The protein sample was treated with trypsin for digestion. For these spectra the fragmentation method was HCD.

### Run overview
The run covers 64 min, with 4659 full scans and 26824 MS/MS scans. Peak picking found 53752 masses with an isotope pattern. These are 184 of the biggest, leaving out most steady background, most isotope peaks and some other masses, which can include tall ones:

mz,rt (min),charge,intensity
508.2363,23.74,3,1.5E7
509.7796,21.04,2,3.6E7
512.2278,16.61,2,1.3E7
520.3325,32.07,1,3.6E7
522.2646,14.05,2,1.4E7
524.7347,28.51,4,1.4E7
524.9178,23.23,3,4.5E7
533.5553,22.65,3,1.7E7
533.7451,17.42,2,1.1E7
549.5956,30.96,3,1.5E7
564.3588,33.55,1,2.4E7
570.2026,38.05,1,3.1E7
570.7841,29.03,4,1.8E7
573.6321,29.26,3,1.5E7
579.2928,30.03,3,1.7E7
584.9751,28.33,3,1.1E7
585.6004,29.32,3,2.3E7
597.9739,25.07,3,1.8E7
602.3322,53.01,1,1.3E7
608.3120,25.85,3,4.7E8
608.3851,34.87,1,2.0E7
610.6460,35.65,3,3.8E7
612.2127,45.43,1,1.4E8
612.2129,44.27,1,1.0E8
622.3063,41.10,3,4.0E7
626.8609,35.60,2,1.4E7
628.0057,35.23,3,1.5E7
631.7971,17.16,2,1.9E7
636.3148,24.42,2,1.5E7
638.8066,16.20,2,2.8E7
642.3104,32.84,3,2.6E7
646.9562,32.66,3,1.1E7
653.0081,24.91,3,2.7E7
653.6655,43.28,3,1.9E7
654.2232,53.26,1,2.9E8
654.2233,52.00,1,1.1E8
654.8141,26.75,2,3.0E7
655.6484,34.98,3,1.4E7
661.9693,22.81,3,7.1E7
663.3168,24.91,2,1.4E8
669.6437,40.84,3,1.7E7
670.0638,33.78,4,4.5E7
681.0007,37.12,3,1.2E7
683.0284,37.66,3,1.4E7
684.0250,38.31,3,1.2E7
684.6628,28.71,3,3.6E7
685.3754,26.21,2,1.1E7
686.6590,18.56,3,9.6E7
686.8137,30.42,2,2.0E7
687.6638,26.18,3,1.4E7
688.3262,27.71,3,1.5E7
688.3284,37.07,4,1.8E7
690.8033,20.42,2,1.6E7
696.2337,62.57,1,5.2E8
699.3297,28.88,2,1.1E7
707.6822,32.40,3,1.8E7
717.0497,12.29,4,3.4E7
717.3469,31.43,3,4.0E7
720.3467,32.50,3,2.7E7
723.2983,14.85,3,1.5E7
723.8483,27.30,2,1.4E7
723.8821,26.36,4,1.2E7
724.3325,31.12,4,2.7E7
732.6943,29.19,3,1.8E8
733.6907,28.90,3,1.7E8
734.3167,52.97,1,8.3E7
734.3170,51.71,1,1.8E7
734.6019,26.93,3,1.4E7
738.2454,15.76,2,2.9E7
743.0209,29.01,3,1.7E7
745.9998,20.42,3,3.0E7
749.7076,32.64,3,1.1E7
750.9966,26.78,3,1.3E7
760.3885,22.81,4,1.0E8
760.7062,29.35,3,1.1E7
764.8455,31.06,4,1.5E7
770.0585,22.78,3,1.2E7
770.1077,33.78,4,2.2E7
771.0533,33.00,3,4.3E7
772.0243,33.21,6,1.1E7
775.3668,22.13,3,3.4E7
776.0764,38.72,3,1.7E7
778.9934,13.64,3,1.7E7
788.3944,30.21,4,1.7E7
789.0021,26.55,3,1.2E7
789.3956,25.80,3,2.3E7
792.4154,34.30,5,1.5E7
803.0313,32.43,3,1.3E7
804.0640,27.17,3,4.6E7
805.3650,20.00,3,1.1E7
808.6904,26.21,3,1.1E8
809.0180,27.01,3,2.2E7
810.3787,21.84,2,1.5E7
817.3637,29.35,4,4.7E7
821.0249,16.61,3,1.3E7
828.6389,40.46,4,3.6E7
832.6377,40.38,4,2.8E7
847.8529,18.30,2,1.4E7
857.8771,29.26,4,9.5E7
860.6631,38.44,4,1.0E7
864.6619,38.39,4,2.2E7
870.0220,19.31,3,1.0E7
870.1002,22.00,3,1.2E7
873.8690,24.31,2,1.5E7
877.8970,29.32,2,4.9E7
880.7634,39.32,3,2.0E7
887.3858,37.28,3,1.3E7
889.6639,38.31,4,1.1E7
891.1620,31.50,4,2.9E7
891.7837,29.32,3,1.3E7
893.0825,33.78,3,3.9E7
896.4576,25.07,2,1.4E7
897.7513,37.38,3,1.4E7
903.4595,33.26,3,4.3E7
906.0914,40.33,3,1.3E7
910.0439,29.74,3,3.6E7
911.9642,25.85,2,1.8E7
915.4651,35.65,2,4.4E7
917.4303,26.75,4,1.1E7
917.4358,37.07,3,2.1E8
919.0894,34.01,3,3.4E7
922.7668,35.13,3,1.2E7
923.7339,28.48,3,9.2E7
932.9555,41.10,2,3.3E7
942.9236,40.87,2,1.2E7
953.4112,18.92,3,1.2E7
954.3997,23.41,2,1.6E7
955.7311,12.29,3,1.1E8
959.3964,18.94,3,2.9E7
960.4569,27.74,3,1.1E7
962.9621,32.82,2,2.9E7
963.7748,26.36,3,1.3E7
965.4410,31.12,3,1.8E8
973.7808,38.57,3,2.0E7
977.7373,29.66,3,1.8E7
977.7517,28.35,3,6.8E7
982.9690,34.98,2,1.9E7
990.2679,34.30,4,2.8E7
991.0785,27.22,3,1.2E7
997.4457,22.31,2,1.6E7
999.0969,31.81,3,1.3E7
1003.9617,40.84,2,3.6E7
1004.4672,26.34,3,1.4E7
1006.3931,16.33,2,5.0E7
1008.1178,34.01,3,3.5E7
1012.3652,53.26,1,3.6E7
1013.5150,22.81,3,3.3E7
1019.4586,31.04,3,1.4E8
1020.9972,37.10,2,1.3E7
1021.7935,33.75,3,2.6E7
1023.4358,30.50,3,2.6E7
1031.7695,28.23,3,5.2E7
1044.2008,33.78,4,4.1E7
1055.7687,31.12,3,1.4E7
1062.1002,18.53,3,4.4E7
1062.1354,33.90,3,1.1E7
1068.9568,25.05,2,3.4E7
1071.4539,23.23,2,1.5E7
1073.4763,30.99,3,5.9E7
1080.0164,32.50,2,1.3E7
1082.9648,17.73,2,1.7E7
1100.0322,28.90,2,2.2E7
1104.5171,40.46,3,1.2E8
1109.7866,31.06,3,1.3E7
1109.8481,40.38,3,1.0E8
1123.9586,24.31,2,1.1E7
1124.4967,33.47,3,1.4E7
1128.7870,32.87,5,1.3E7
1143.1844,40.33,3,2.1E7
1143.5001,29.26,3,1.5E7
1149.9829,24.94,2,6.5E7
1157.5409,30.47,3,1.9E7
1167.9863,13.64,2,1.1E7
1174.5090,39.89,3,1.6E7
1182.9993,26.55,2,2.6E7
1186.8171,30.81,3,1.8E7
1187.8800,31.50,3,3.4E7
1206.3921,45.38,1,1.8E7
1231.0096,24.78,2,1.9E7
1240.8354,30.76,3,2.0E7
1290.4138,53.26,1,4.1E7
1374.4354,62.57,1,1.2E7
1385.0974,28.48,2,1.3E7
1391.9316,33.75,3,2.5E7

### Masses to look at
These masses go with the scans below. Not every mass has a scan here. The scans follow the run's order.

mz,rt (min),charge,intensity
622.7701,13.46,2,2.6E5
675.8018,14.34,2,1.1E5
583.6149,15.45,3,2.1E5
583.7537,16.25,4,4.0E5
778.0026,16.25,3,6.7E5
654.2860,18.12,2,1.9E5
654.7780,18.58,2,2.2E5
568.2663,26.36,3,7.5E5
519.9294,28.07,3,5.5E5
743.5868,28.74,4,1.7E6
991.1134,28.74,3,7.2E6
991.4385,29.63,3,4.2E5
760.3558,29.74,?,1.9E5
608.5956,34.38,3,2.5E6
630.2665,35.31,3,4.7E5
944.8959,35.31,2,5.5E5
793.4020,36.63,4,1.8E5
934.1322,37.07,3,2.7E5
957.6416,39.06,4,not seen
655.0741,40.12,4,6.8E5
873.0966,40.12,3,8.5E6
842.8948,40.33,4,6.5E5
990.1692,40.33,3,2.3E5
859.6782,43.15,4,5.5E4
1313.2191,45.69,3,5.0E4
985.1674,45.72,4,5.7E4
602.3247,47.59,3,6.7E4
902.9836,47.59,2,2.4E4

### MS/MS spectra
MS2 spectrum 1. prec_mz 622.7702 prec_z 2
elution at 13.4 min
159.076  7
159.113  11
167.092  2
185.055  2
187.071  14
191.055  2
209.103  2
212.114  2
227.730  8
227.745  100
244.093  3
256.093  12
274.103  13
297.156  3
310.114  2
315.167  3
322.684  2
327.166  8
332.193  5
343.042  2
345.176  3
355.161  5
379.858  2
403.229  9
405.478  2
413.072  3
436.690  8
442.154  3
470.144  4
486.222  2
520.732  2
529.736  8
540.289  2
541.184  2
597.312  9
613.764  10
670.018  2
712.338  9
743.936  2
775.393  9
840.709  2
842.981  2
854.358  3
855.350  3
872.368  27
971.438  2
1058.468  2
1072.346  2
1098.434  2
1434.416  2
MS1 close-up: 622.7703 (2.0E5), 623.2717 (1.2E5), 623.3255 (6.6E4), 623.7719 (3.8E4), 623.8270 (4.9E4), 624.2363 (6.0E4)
Marked peaks:
332.193,y3
403.229,y4
540.289,y5
597.312,y6
712.338,y7
872.368,y8
436.690,y8^2
971.438,y9
486.222,y9^2
1058.468,y10
529.736,y10^2
187.071,b2
274.103,b3
1098.434,b11
315.167,y3-NH3
854.358,y8-H2O
855.350,y8-NH3
520.732,y10-H2O^2
256.093,b3-H2O
355.161,b4-H2O
159.076,a2
613.764,p-H2O^2
209.103,internal-HA
310.114,internal-DGH
470.144,internal-C[+57.0215]DGH
Candidate peptides:
- ADSVC[+57.0215]DGHAGQK, high

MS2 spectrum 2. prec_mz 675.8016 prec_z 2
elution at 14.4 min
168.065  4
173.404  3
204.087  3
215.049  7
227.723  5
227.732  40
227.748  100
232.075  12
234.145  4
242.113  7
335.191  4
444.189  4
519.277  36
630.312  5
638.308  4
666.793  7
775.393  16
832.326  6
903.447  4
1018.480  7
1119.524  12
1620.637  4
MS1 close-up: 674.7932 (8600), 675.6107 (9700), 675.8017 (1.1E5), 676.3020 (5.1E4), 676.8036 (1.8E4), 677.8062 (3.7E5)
Marked peaks:
234.145,y2
335.191,y3
519.277,y5
775.393,y8
903.447,y9
1018.480,y10
1119.524,y11
232.075,b2
832.326,b8
630.312,y6-NH3
666.793,p-H2O^2
Candidate peptides:
- AC[+57.0215]TDQGAQPSTSK, high

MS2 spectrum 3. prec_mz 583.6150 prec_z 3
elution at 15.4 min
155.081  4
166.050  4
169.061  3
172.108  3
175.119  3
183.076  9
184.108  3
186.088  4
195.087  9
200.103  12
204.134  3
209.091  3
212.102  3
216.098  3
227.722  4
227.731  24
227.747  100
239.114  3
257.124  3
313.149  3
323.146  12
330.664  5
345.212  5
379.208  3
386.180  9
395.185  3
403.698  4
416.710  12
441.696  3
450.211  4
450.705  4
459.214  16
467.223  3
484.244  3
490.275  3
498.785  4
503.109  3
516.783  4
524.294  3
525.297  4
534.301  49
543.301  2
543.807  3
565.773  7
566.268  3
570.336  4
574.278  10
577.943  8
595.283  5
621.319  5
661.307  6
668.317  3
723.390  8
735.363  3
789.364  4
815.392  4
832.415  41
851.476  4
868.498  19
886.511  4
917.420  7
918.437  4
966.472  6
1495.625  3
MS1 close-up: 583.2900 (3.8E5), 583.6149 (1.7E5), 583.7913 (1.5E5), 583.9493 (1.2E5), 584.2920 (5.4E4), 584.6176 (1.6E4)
Marked peaks:
204.134,y2
621.319,y6
735.363,y7
832.415,y8
416.710,y8^2
195.087,b2
323.146,b3
574.278,b6
661.307,b7
789.364,b8
395.185,b8^2
917.420,b9
459.214,b9^2
815.392,y8-NH3
386.180,b8-H2O^2
450.211,b9-H2O^2
450.705,b9-NH3^2
577.943,p-NH3^3
313.149,internal-PNT
467.223,internal-PPGSQ
595.283,internal-PPGSQQ
Candidate peptides:
- GHQPPGSQQPNTNTTGK, high

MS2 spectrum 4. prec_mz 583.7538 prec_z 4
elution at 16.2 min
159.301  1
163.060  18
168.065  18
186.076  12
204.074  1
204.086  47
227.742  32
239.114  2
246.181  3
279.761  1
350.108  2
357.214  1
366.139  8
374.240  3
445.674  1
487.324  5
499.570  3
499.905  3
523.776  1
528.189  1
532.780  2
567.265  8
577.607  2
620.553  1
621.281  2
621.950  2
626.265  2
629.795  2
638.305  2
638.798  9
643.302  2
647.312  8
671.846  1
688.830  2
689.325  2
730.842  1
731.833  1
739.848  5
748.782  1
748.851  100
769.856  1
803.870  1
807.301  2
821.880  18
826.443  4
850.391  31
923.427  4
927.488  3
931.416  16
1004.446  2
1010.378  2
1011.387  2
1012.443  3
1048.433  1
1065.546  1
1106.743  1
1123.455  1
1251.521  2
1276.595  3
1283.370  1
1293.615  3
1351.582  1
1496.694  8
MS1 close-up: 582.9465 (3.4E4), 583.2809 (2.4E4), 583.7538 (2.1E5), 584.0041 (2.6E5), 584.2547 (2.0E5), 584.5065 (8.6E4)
Marked peaks:
246.181,y2
374.240,y3
487.324,y4
826.443,y7
927.488,y8
532.780,y9^2
807.301,b7
1048.433,b9
357.214,y3-NH3
523.776,y9-H2O^2
350.108,b3-NH3
168.065,HexNAc-2H2O oxonium
186.076,HexNAc-H2O oxonium
204.086,HexNAc oxonium
366.139,HexHexNAc oxonium
499.570,Y1^3
528.189,Hex2HexNAc oxonium
567.265,Y2^3
621.281,Y3^3
647.312,Y0^2
748.851,Y1^2
821.880,Y1+Fuc^2
850.391,Y2^2
923.427,Y2+Fuc^2
931.416,Y3^2
1012.443,Y4^2
1293.615,Y0
1496.694,Y1
239.114,internal-HT
499.905,Y1^3+i
Candidate peptides:
- DN[+1038.3751]HTHSDIQVK, fairly high

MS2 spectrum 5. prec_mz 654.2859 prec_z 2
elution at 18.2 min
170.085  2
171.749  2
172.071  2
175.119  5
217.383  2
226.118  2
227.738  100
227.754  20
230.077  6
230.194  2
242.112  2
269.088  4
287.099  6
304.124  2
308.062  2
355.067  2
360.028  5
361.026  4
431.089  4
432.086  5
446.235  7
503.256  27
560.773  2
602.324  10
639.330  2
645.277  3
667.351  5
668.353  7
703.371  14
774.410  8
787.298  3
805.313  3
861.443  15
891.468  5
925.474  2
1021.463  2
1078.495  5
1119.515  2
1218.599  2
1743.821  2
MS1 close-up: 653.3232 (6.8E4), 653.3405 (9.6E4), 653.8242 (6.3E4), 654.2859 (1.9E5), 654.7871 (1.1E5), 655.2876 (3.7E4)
Marked peaks:
175.119,y1
446.235,y4
503.256,y5
602.324,y6
703.371,y7
774.410,y8
861.443,y9
1021.463,y10
1078.495,y11
230.077,b2
287.099,b3
805.313,b8
269.088,b3-H2O
787.298,b8-H2O
645.277,p-H2O^2
242.112,internal-GPS
Candidate peptides:
- DNGC[+57.0215]SATVGPSSR, high

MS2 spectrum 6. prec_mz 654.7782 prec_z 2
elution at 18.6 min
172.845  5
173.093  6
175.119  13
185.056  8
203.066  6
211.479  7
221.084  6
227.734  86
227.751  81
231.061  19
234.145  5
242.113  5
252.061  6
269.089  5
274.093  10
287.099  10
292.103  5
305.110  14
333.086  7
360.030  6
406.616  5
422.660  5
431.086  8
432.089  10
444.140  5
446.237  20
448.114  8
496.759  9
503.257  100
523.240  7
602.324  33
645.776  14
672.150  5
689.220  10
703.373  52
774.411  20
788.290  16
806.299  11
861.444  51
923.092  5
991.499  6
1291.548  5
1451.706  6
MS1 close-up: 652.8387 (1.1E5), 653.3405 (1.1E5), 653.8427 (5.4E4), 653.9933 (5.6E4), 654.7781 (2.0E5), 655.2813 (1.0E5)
Against scan 5, the neutral mass is about 0.98 Da heavier. Recurring here: that scan's y1, y4, y5, y6, y7, y8 and y9. Moved by the same mass: that scan's b2 to 231.061, b8 to 806.299.
Marked peaks:
175.119,y1
446.237,y4
503.257,y5
602.324,y6
703.373,y7
774.411,y8
861.444,y9
231.061,b2
448.114,b4
806.299,b8
431.086,b4-NH3
689.220,b7-H2O
788.290,b8-H2O
203.066,a2
645.776,p-H2O^2
173.093,internal-AT
242.113,internal-GPS
333.086,internal-N[+0.9840]GC[+57.0215]
Candidate peptides:
- DN[+0.9840]GC[+57.0215]SATVGPSSR, high

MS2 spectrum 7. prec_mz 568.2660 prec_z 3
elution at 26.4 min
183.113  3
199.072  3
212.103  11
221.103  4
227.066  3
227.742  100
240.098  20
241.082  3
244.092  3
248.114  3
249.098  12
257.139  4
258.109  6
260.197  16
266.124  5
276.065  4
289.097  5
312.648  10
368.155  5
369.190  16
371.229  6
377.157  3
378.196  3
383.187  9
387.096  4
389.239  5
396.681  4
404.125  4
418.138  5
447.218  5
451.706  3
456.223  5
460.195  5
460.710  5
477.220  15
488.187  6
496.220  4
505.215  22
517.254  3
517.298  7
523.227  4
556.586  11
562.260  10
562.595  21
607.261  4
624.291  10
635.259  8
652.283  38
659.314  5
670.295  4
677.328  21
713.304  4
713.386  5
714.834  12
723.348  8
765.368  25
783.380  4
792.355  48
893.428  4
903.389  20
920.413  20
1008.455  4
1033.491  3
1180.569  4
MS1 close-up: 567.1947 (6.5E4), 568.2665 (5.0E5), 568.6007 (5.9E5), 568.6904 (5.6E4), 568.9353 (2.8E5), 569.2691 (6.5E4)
Marked peaks:
260.197,y2
389.239,y3
517.298,y4
677.328,y5
792.355,y6
396.681,y6^2
920.413,y7
460.710,y7^2
1033.491,y8
517.254,y8^2
1180.569,y9
659.314,y10^2
723.348,y11^2
258.109,b2
523.227,b4
670.295,b5
783.380,b6
456.223,b7^2
371.229,y3-H2O
903.389,y7-NH3
451.706,y7-H2O^2
714.834,y11-NH3^2
240.098,b2-H2O
241.082,b2-NH3
368.155,b3-H2O
505.215,b4-H2O
652.283,b5-H2O
765.368,b6-H2O
383.187,b6-H2O^2
893.428,b7-H2O
447.218,b7-H2O^2
1008.455,b8-H2O
713.304,b11-H2O^2
562.260,p-H2O^3
562.595,p-NH3^3
244.092,internal-QD
266.124,internal-QH
276.065,internal-DC[+57.0215]
289.097,internal-C[+57.0215]Q
404.125,internal-QDC[+57.0215]
418.138,internal-C[+57.0215]QE
Candidate peptides:
- EQQHFLQDC[+57.0215]QELK, high

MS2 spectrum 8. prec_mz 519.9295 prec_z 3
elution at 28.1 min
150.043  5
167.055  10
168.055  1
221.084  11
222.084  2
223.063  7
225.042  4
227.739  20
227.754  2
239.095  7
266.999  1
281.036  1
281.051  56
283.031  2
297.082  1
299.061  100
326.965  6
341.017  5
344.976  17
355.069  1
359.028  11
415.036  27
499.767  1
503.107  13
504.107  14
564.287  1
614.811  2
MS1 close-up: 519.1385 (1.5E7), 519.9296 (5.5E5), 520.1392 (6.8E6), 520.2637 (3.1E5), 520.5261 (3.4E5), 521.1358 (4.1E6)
Marked peaks:
499.767,y9^2
564.287,y10^2
614.811,y11^2
Candidate peptides:
- ESLTEVSETVAQHK, low

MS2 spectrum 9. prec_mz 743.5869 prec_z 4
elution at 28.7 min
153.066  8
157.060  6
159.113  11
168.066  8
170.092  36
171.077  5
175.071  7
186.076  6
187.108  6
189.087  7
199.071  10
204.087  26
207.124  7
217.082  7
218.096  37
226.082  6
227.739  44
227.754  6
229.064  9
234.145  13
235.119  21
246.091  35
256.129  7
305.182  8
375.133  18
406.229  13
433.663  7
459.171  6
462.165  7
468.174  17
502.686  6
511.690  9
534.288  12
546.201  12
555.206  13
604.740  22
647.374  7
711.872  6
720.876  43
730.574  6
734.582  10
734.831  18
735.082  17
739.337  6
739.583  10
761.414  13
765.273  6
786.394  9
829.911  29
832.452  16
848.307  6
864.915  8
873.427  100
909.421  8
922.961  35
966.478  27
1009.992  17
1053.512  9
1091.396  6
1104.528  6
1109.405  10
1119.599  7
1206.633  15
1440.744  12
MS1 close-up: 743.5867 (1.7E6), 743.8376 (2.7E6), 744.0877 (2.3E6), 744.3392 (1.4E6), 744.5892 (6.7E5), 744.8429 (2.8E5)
Marked peaks:
234.145,y2
305.182,y3
406.229,y4
534.288,y5
647.374,y6
761.414,y7
832.452,y8
1119.599,y11
1206.633,y12
1440.744,y14
720.876,y14^2
786.394,y15^2
829.911,y16^2
873.427,y17^2
922.961,y18^2
966.478,y19^2
1009.992,y20^2
1053.512,y21^2
909.421,y27^3
246.091,b2
375.133,b3
462.165,b4
765.273,b7
711.872,y14-H2O^2
864.915,y17-NH3^2
229.064,b2-NH3
848.307,b8-H2O
1109.405,b11-H2O
218.096,a2
739.337,p-NH3^4
157.060,internal-SS-H2O
159.113,internal-SV-CO
171.077,internal-TS-H2O
175.071,internal-SS
187.108,internal-SV
189.087,internal-TS
199.071,internal-ES-H2O
207.124,internal-PH-CO
217.082,internal-ES
235.119,internal-PH
739.583,p-NH3^4+i
Candidate peptides:
- NMESSSETSSSVSSMPHSSSIANLQTASK, high

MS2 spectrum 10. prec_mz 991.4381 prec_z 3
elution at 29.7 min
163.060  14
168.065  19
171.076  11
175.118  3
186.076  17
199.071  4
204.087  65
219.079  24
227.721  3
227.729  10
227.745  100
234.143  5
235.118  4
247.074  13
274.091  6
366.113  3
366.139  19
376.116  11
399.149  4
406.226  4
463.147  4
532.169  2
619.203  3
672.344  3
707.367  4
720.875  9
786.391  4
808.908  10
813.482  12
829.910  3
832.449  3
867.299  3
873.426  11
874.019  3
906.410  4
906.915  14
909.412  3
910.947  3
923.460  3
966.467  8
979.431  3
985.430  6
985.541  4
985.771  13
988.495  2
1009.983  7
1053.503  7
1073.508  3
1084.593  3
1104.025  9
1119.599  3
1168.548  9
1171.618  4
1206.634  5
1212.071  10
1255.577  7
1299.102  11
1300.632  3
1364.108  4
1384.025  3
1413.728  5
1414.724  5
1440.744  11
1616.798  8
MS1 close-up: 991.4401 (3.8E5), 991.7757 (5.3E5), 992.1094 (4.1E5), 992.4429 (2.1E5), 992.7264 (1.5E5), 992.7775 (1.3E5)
Against scan 9, this peptide measures about 0.97 Da heavier. Shared peaks include scan 9's y14^2, y15^2, y16^2, y17^2, y19^2, y20^2, y21^2 and y27^3. Moved by the same mass: that scan's b3 to 376.116, b4 to 463.147.
Marked peaks:
234.143,y2
406.226,y4
832.449,y8
1119.599,y11
1206.634,y12
672.344,y13^2
1440.744,y14
720.875,y14^2
786.391,y15^2
829.910,y16^2
873.426,y17^2
966.467,y19^2
1009.983,y20^2
1053.503,y21^2
1104.025,y22^2
1168.548,y23^2
1212.071,y24^2
1255.577,y25^2
1299.102,y26^2
909.412,y27^3
247.074,b2
376.116,b3
463.147,b4
867.299,b8
532.169,b5-H2O
619.203,b6-H2O
219.079,a2
985.430,p-H2O^3
985.771,p-NH3^3
Candidate peptides:
- N[+0.9840]MESSSETSSSVSSMPHSSSIANLQTASK, high

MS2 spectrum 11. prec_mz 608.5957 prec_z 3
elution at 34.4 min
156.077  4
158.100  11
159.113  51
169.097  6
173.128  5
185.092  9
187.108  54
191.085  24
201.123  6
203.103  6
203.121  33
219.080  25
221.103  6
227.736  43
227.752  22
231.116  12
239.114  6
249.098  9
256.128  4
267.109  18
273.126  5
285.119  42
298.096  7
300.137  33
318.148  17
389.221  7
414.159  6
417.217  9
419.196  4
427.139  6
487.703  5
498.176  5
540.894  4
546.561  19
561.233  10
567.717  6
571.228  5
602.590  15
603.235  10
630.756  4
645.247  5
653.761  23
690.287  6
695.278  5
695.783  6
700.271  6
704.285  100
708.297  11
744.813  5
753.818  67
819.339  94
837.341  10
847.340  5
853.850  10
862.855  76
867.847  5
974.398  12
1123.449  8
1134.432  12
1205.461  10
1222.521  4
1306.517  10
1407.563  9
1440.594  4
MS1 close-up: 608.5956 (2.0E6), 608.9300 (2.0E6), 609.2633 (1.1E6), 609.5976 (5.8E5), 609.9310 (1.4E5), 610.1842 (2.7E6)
Marked peaks:
285.119,y2
414.159,y3
561.233,y4
708.297,y5
837.341,y6
974.398,y7
487.703,y7^2
1134.432,y8
567.717,y8^2
1205.461,y9
603.235,y9^2
1306.517,y10
653.761,y10^2
1407.563,y11
704.285,y11^2
753.818,y12^2
862.855,y14^2
318.148,b3
417.217,b4
267.109,y2-H2O
690.287,y5-H2O
695.278,y11-H2O^2
744.813,y12-H2O^2
853.850,y14-H2O^2
300.137,b3-H2O
389.221,a4
602.590,p-H2O^3
173.128,internal-VT-CO
185.092,internal-TT-H2O
191.085,internal-AM[+15.9949]-CO
201.123,internal-VT
203.103,internal-TT
219.080,internal-AM[+15.9949]
298.096,internal-C[+57.0215]H
419.196,internal-AM[+15.9949]VT
427.139,internal-C[+57.0215]HE
498.176,internal-AC[+57.0215]HE
695.783,y11-H2O^2+i
Candidate peptides:
- VAM[+15.9949]VTTAC[+57.0215]HEFFEHE, high

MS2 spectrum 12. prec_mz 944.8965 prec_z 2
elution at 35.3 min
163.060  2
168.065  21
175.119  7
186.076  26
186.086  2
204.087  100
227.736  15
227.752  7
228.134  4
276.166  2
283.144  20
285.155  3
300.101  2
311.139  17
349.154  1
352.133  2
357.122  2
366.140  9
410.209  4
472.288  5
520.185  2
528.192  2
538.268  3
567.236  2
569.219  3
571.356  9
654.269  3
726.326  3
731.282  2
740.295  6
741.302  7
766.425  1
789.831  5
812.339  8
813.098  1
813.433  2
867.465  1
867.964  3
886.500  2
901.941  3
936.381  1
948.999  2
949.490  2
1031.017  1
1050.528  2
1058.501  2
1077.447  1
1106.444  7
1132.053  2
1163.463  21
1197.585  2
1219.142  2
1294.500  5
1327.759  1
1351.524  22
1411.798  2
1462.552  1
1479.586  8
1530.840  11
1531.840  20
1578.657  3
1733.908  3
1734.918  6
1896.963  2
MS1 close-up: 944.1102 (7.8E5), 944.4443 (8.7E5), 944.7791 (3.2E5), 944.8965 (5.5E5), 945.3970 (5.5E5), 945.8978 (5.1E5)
Marked peaks:
175.119,y1
276.166,y2
567.236,y4
654.269,y5
741.302,y6
812.339,y7
1106.444,y9
1163.463,y10
1294.500,y11
1351.524,y12
1479.586,y13
740.295,y13^2
1578.657,y14
789.831,y14^2
311.139,b2
410.209,b3
538.268,b4
726.326,b6
1077.447,b9
1462.552,y13-NH3
283.144,a2
936.381,p-NH3^2
285.155,internal-VQG
352.133,internal-MGY
Candidate peptides:
- YFVQGMGYMASSC[+57.0215]MTR, high

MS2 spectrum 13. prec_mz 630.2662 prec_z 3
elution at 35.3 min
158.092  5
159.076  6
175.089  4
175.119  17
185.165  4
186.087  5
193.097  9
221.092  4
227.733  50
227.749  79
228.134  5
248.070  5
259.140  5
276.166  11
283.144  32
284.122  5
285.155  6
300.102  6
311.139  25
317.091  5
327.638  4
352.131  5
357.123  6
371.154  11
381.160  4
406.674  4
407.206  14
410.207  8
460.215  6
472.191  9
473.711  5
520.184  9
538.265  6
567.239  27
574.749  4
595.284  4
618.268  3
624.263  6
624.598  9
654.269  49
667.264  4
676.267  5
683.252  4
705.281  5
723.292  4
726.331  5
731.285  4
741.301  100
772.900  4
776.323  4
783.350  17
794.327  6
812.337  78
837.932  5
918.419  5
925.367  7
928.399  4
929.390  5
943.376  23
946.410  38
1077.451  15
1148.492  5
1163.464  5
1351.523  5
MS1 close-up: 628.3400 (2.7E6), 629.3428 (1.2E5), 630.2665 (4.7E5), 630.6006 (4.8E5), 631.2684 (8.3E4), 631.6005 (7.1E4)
The same neutral mass as scan 12, in a different charge state and at about the same time. The peaks in common include scan 12's y1, y2, y4, y5, y6, y7, y10 and y12.
Marked peaks:
175.119,y1
276.166,y2
407.206,y3
567.239,y4
284.122,y4^2
654.269,y5
327.638,y5^2
741.301,y6
371.154,y6^2
812.337,y7
406.674,y7^2
943.376,y8
472.191,y8^2
1163.464,y10
1351.523,y12
676.267,y12^2
311.139,b2
410.207,b3
538.265,b4
595.284,b5
726.331,b6
783.350,b7
946.410,b8
1077.451,b9
1148.492,b10
158.092,y1-NH3
259.140,y2-NH3
723.292,y6-H2O
794.327,y7-H2O
925.367,y8-H2O
667.264,y12-H2O^2
731.285,y13-H2O^2
928.399,b8-H2O
929.390,b8-NH3
283.144,a2
918.419,a8
624.263,p-H2O^3
159.076,internal-AS
186.087,internal-QG
193.097,internal-GY-CO
221.092,internal-GY
228.134,internal-VQ
248.070,internal-SC[+57.0215]
285.155,internal-VQG
352.131,internal-MGY
624.598,p-H2O^3+i
Candidate peptides:
- YFVQGMGYMASSC[+57.0215]MTR, high

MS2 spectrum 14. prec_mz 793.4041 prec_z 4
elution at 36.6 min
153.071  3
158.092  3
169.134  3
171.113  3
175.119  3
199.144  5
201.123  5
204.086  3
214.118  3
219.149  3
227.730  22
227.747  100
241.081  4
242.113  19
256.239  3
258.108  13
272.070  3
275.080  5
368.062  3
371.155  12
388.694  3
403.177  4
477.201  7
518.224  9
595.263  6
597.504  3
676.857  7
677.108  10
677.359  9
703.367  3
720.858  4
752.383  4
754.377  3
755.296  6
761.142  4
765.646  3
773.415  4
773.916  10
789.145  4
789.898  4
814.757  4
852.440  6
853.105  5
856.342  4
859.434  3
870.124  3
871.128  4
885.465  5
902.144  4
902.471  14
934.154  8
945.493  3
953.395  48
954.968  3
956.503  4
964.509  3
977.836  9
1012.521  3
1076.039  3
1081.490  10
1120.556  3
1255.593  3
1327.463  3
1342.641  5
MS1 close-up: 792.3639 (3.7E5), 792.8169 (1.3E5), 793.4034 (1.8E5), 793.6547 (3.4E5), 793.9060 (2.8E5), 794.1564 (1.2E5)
Marked peaks:
175.119,y1
595.263,y4
755.296,y5
856.342,y6
953.395,y7
477.201,y7^2
1081.490,y8
720.858,y11^2
934.154,y23^3
242.113,b2
371.155,b3
518.224,b4
158.092,y1-NH3
214.118,a2
789.145,p-NH3^4
403.177,internal-NC[+57.0215]K
Candidate peptides:
- [+42.0106]-AQEFVNC[+57.0215]KIQSGKVVVFIKPTC[+57.0215]PYC[+57.0215]R, fairly high

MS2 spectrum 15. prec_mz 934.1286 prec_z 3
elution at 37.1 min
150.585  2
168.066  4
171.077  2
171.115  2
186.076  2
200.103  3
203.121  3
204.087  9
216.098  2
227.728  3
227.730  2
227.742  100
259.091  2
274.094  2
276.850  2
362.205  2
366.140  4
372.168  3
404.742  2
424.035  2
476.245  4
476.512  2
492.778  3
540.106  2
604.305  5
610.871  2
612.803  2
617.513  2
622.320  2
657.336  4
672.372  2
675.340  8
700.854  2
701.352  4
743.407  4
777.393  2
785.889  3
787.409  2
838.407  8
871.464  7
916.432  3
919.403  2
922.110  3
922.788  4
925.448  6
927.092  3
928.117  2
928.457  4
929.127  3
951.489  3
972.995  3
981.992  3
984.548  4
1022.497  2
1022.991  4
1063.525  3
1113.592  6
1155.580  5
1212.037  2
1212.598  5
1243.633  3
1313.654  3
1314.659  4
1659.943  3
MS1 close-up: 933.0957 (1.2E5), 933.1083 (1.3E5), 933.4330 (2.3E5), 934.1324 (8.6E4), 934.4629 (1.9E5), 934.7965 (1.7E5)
Marked peaks:
362.205,y3
476.245,y4
604.305,y5
675.340,y6
838.407,y7
951.489,y8
1155.580,y10
1212.598,y11
672.372,b6
743.407,b7
871.464,b8
984.548,b9
492.778,b9^2
1113.592,b10
657.336,b12^2
700.854,b13^2
925.448,b18^2
981.992,b19^2
1063.525,b20^2
785.889,b15-H2O^2
972.995,b19-H2O^2
928.117,p-H2O^3
928.457,p-NH3^3
216.098,internal-TGG
701.352,b13^2+i
Candidate peptides:
- RVESISAQLEEASSTGGFLYAQNNTK, high

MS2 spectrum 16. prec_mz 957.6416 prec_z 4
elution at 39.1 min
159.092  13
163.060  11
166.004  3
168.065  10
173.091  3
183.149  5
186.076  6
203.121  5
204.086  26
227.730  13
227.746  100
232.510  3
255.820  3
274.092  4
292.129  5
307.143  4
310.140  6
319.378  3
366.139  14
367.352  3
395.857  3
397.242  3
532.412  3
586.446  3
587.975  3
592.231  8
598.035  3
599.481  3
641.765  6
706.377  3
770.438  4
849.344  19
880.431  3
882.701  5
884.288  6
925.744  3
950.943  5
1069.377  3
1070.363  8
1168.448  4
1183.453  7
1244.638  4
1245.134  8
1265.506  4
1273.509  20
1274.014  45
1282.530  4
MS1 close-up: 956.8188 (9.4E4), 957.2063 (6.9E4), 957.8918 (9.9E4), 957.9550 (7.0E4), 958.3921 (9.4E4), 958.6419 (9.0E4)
Marked peaks:
307.143,y2
1168.448,y20^2
1273.509,y22^2
849.344,y22^3
884.288,b8
1070.363,b9
1183.453,b10
1282.530,b11
159.092,immonium W
1274.014,y22^2+i
Candidate peptides:
- MYC[+57.0215]GADGEWLVPIGNC[+57.0215]LC[+57.0215]NAGHEEQNGEC[+57.0215]QAC[+57.0215]K, low

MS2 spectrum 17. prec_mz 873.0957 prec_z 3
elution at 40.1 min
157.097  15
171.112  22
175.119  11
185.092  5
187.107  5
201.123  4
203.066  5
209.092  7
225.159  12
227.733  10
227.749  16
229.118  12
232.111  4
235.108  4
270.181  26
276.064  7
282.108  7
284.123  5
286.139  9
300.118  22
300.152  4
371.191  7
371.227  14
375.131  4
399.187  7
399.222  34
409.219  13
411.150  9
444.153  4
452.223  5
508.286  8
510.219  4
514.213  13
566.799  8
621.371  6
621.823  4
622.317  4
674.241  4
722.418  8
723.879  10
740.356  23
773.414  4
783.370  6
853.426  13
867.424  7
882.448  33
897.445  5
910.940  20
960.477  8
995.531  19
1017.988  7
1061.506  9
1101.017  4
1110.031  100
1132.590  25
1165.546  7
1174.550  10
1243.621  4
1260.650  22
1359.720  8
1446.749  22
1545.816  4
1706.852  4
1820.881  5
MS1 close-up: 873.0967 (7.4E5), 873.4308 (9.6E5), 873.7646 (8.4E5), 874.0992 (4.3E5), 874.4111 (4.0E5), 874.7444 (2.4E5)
Marked peaks:
175.119,y1
409.219,y3
508.286,y4
621.371,y5
722.418,y6
882.448,y7
995.531,y8
1132.590,y9
566.799,y9^2
1260.650,y10
1359.720,y11
1446.749,y12
723.879,y12^2
1545.816,y13
773.414,y13^2
853.426,y14^2
1820.881,y15
910.940,y15^2
960.477,y16^2
1017.988,y17^2
1061.506,y18^2
1110.031,y19^2
1174.550,y20^2
783.370,y20^3
171.112,b2
270.181,b3
399.222,b4
1243.621,y10-NH3
621.823,y10-H2O^2
622.317,y10-NH3^2
1101.017,y19-H2O^2
1165.546,y20-H2O^2
371.227,a4
867.424,p-NH3^3
157.097,internal-GV
185.092,internal-PS
187.107,internal-VS
201.123,internal-VE-CO
203.066,internal-SD
229.118,internal-VE
235.108,internal-SF
276.064,internal-DC[+57.0215]
282.108,internal-PSD-H2O
286.139,internal-GVE
300.118,internal-PSD
375.131,internal-VDC[+57.0215]
399.187,internal-PSDV
452.223,internal-SVQH
514.213,internal-PSDVD
674.241,internal-PSDVDC[+57.0215]
Candidate peptides:
- LGVEPSDVDC[+57.0215]VSVQHIC[+57.0215]TIVSFR, high

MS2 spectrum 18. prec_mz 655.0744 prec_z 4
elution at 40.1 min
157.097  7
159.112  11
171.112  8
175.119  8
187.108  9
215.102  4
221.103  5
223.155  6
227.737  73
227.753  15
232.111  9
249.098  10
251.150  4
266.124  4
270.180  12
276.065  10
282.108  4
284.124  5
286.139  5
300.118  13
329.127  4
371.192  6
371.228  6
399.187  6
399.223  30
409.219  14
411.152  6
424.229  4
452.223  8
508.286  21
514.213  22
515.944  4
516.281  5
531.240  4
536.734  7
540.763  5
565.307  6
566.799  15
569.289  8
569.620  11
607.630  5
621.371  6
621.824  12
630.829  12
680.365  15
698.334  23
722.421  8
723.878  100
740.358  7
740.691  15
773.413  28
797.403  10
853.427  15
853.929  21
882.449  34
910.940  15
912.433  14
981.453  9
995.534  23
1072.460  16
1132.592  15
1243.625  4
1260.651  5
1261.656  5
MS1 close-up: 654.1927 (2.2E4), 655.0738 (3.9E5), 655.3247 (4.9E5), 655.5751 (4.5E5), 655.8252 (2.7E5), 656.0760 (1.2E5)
Same neutral mass as scan 17, at another charge and at about the same time. Recurring here: that scan's y8, y9, y9^2, y10, y12^2, y13^2, y14^2 and y15^2.
Marked peaks:
175.119,y1
409.219,y3
508.286,y4
621.371,y5
722.421,y6
882.449,y7
995.534,y8
1132.592,y9
566.799,y9^2
1260.651,y10
630.829,y10^2
680.365,y11^2
723.878,y12^2
773.413,y13^2
515.944,y13^3
853.427,y14^2
569.289,y14^3
910.940,y15^2
607.630,y15^3
740.358,y19^3
171.112,b2
270.180,b3
399.223,b4
698.334,b7
797.403,b8
912.433,b9
1072.460,b10
1243.625,y10-NH3
621.824,y10-H2O^2
371.228,a4
157.097,internal-GV
159.112,internal-VS-CO
187.108,internal-VS
215.102,internal-DV
223.155,internal-HI-CO
251.150,internal-HI
266.124,internal-QH
276.065,internal-DC[+57.0215]
282.108,internal-PSD-H2O
286.139,internal-GVE
300.118,internal-PSD
399.187,internal-PSDV
452.223,internal-SVQH
514.213,internal-PSDVD
516.281,y13^3+i
569.620,y14^3+i
740.691,y19^3+i
853.929,y14^2+i
1261.656,y10+i
Candidate peptides:
- LGVEPSDVDC[+57.0215]VSVQHIC[+57.0215]TIVSFR, high

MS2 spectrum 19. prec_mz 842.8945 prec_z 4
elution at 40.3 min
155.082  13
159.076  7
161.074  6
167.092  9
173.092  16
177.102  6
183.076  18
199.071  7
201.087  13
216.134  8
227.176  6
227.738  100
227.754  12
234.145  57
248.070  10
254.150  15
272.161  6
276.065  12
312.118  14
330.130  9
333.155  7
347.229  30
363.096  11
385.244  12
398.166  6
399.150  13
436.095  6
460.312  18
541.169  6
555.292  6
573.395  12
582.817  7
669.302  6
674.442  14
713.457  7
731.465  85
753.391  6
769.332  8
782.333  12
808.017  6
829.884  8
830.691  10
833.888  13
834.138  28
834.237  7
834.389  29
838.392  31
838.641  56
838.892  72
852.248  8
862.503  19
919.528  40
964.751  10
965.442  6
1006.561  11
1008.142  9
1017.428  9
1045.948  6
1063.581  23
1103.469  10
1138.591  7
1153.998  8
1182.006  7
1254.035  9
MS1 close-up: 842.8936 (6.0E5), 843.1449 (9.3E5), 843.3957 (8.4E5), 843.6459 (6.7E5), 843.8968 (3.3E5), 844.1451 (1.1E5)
Marked peaks:
234.145,y2
347.229,y3
460.312,y4
573.395,y5
674.442,y6
731.465,y7
862.503,y8
919.528,y9
1006.561,y10
1063.581,y11
582.817,y12^2
1138.591,y23^2
201.087,b2
330.130,b3
852.248,b7
1017.428,b17^2
1045.948,b18^2
1182.006,b22^2
1254.035,b24^2
216.134,y2-H2O
713.457,y7-H2O
183.076,b2-H2O
312.118,b3-H2O
399.150,b4-H2O
834.237,b7-H2O
173.092,a2
838.392,p-H2O^4
838.641,p-NH3^4
159.076,internal-GT
227.176,internal-LL
248.070,internal-SC[+57.0215]
254.150,internal-GTL-H2O
272.161,internal-GTL
276.065,internal-C[+57.0215]D
333.155,internal-QGF
363.096,internal-SC[+57.0215]D
385.244,internal-GTLL
436.095,internal-C[+57.0215]DC[+57.0215]
838.892,p-NH3^4+i
Candidate peptides:
- EAESC[+57.0215]DC[+57.0215]LQGFQLTH[+57.0215]SLGGGTGSGMGTLLISK, low
- EAESC[+57.0215]DC[+57.0215]LQGFQLTH[+57.0215]SLGGGTGSGMGTLLLSK, very low
Mass alone cannot separate the I and L versions.

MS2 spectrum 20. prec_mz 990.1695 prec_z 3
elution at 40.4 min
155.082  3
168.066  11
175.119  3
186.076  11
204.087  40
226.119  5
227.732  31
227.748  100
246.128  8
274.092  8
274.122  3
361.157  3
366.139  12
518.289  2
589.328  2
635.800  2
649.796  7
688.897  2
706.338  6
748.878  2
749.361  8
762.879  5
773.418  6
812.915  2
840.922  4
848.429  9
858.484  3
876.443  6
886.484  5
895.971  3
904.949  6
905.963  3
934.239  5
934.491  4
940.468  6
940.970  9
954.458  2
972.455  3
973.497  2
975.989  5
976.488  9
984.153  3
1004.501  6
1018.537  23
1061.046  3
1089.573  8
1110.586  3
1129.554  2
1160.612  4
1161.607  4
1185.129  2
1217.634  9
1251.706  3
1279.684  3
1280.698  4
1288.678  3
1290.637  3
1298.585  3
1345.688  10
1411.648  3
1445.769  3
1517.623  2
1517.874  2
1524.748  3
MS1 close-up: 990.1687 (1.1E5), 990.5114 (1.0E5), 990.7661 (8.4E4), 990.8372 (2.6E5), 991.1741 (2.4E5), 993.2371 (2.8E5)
Marked peaks:
175.119,y1
518.289,y4
589.328,y5
749.361,y6
848.429,y7
1018.537,y9
1089.573,y10
1160.612,y11
1217.634,y12
1288.678,y13
1345.688,y14
274.122,b2
361.157,b3
1298.585,b13
649.796,b13^2
1411.648,b14
706.338,b14^2
1524.748,b15
762.879,b15^2
840.922,b17^2
876.443,b18^2
904.949,b19^2
940.468,b20^2
975.989,b21^2
1004.501,b22^2
1061.046,b23^2
1110.586,b24^2
1290.637,b27^2
246.128,a2
940.970,b20^2+i
976.488,b21^2+i
1161.607,y11+i
Candidate peptides:
- C[+57.0215]ISPSAGHSSTNVLIVGAGAAGLVC[+57.0215]AETLR, high

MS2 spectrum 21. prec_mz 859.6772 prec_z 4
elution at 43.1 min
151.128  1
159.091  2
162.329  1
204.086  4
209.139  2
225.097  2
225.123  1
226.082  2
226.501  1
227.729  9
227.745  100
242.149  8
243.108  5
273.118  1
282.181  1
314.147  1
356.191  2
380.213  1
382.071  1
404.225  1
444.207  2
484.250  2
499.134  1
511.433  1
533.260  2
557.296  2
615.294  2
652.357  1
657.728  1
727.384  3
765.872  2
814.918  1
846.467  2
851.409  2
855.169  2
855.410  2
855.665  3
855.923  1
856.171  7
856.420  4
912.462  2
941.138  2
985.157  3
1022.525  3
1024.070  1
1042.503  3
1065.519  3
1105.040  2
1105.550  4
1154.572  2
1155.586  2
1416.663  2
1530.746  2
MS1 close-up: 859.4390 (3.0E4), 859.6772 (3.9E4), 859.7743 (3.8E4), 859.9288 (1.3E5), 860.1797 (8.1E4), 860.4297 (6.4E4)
Marked peaks:
404.225,y3
727.384,y6
856.420,y7
1042.503,y8
1155.586,y9
1416.663,y11
814.918,y13^2
1105.040,y18^2
1154.572,y19^2
941.138,y24^3
1065.519,y27^3
242.149,b2
356.191,b3
484.250,b4
615.294,b5
855.923,y14-NH3^2
225.123,b2-NH3
855.169,p-H2O^4
855.410,p-NH3^4
273.118,internal-SGQ
314.147,internal-GQQ
444.207,internal-VEQS
159.091,immonium W
855.665,p-NH3^4+i
1105.550,y18^2+i
Candidate peptides:
- LQNQMSGQQLVEQSHVVLC[+57.0215]TLWESHVTQR, fairly high

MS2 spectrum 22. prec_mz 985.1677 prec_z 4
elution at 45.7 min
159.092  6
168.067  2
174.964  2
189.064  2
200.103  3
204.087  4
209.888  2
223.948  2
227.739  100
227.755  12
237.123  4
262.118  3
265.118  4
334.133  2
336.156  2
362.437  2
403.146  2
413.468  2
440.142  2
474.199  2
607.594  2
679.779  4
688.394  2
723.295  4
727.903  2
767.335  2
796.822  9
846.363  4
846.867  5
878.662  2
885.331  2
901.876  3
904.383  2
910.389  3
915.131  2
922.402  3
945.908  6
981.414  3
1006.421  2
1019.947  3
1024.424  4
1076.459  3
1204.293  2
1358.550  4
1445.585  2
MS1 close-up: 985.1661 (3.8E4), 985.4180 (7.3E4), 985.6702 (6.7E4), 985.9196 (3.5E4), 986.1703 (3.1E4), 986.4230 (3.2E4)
Marked peaks:
1358.550,y12
679.779,y12^2
1445.585,y13
723.295,y13^2
796.822,y14^2
846.363,y15^2
910.389,y16^2
945.908,y17^2
1076.459,y19^2
265.118,b2
336.156,b3
922.402,b8
901.876,y16-NH3^2
904.383,b8-H2O
237.123,a2
403.146,internal-TGED
474.199,internal-WTGE
159.092,immonium W
846.867,y15^2+i
Candidate peptides:
- TYAQSQGWWTGEDEFNFAQVFSPADDHLDC[+57.0215]C[+57.0215]AGK, fairly high

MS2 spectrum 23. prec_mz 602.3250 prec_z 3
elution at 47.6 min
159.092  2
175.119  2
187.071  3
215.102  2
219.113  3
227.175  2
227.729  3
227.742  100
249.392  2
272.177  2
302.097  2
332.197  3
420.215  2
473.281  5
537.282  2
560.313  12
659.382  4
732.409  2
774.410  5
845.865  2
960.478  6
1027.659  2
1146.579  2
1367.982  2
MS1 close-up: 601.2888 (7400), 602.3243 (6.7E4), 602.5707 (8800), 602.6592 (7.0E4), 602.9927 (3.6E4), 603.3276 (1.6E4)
Marked peaks:
175.119,y1
473.281,y4
560.313,y5
659.382,y6
774.410,y7
960.478,y9
537.282,y10^2
219.113,b2
332.197,b3
732.409,b6
1146.579,b10
302.097,internal-GED
159.092,immonium W
Candidate peptides:
- FALITWIGEDVSGLQR, high

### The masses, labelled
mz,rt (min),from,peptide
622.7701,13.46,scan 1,ADSVC[+57.0215]DGHAGQK
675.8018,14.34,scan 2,AC[+57.0215]TDQGAQPSTSK
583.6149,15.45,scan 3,GHQPPGSQQPNTNTTGK
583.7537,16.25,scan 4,DN[+1038.3751]HTHSDIQVK
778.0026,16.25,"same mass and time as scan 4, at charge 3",DN[+1038.3751]HTHSDIQVK
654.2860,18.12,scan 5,DNGC[+57.0215]SATVGPSSR
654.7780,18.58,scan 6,DN[+0.9840]GC[+57.0215]SATVGPSSR
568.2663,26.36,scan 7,EQQHFLQDC[+57.0215]QELK
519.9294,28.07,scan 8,ESLTEVSETVAQHK (uncertain)
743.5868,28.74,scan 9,NMESSSETSSSVSSMPHSSSIANLQTASK
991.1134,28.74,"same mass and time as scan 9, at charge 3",NMESSSETSSSVSSMPHSSSIANLQTASK
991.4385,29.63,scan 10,N[+0.9840]MESSSETSSSVSSMPHSSSIANLQTASK
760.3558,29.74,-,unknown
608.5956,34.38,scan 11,VAM[+15.9949]VTTAC[+57.0215]HEFFEHE
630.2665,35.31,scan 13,YFVQGMGYMASSC[+57.0215]MTR
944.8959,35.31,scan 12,YFVQGMGYMASSC[+57.0215]MTR
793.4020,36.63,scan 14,[+42.0106]-AQEFVNC[+57.0215]KIQSGKVVVFIKPTC[+57.0215]PYC[+57.0215]R
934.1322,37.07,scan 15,RVESISAQLEEASSTGGFLYAQNNTK
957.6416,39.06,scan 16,MYC[+57.0215]GADGEWLVPIGNC[+57.0215]LC[+57.0215]NAGHEEQNGEC[+57.0215]QAC[+57.0215]K (uncertain)
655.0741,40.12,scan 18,LGVEPSDVDC[+57.0215]VSVQHIC[+57.0215]TIVSFR
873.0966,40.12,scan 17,LGVEPSDVDC[+57.0215]VSVQHIC[+57.0215]TIVSFR
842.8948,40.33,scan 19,EAESC[+57.0215]DC[+57.0215]LQGFQLTH[+57.0215]SLGGGTGSGMGTLLISK (uncertain)
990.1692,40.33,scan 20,C[+57.0215]ISPSAGHSSTNVLIVGAGAAGLVC[+57.0215]AETLR
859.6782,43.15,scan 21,LQNQMSGQQLVEQSHVVLC[+57.0215]TLWESHVTQR
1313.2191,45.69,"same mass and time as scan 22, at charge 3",TYAQSQGWWTGEDEFNFAQVFSPADDHLDC[+57.0215]C[+57.0215]AGK
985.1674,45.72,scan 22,TYAQSQGWWTGEDEFNFAQVFSPADDHLDC[+57.0215]C[+57.0215]AGK
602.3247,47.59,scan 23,FALITWIGEDVSGLQR
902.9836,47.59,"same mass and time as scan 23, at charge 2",FALITWIGEDVSGLQR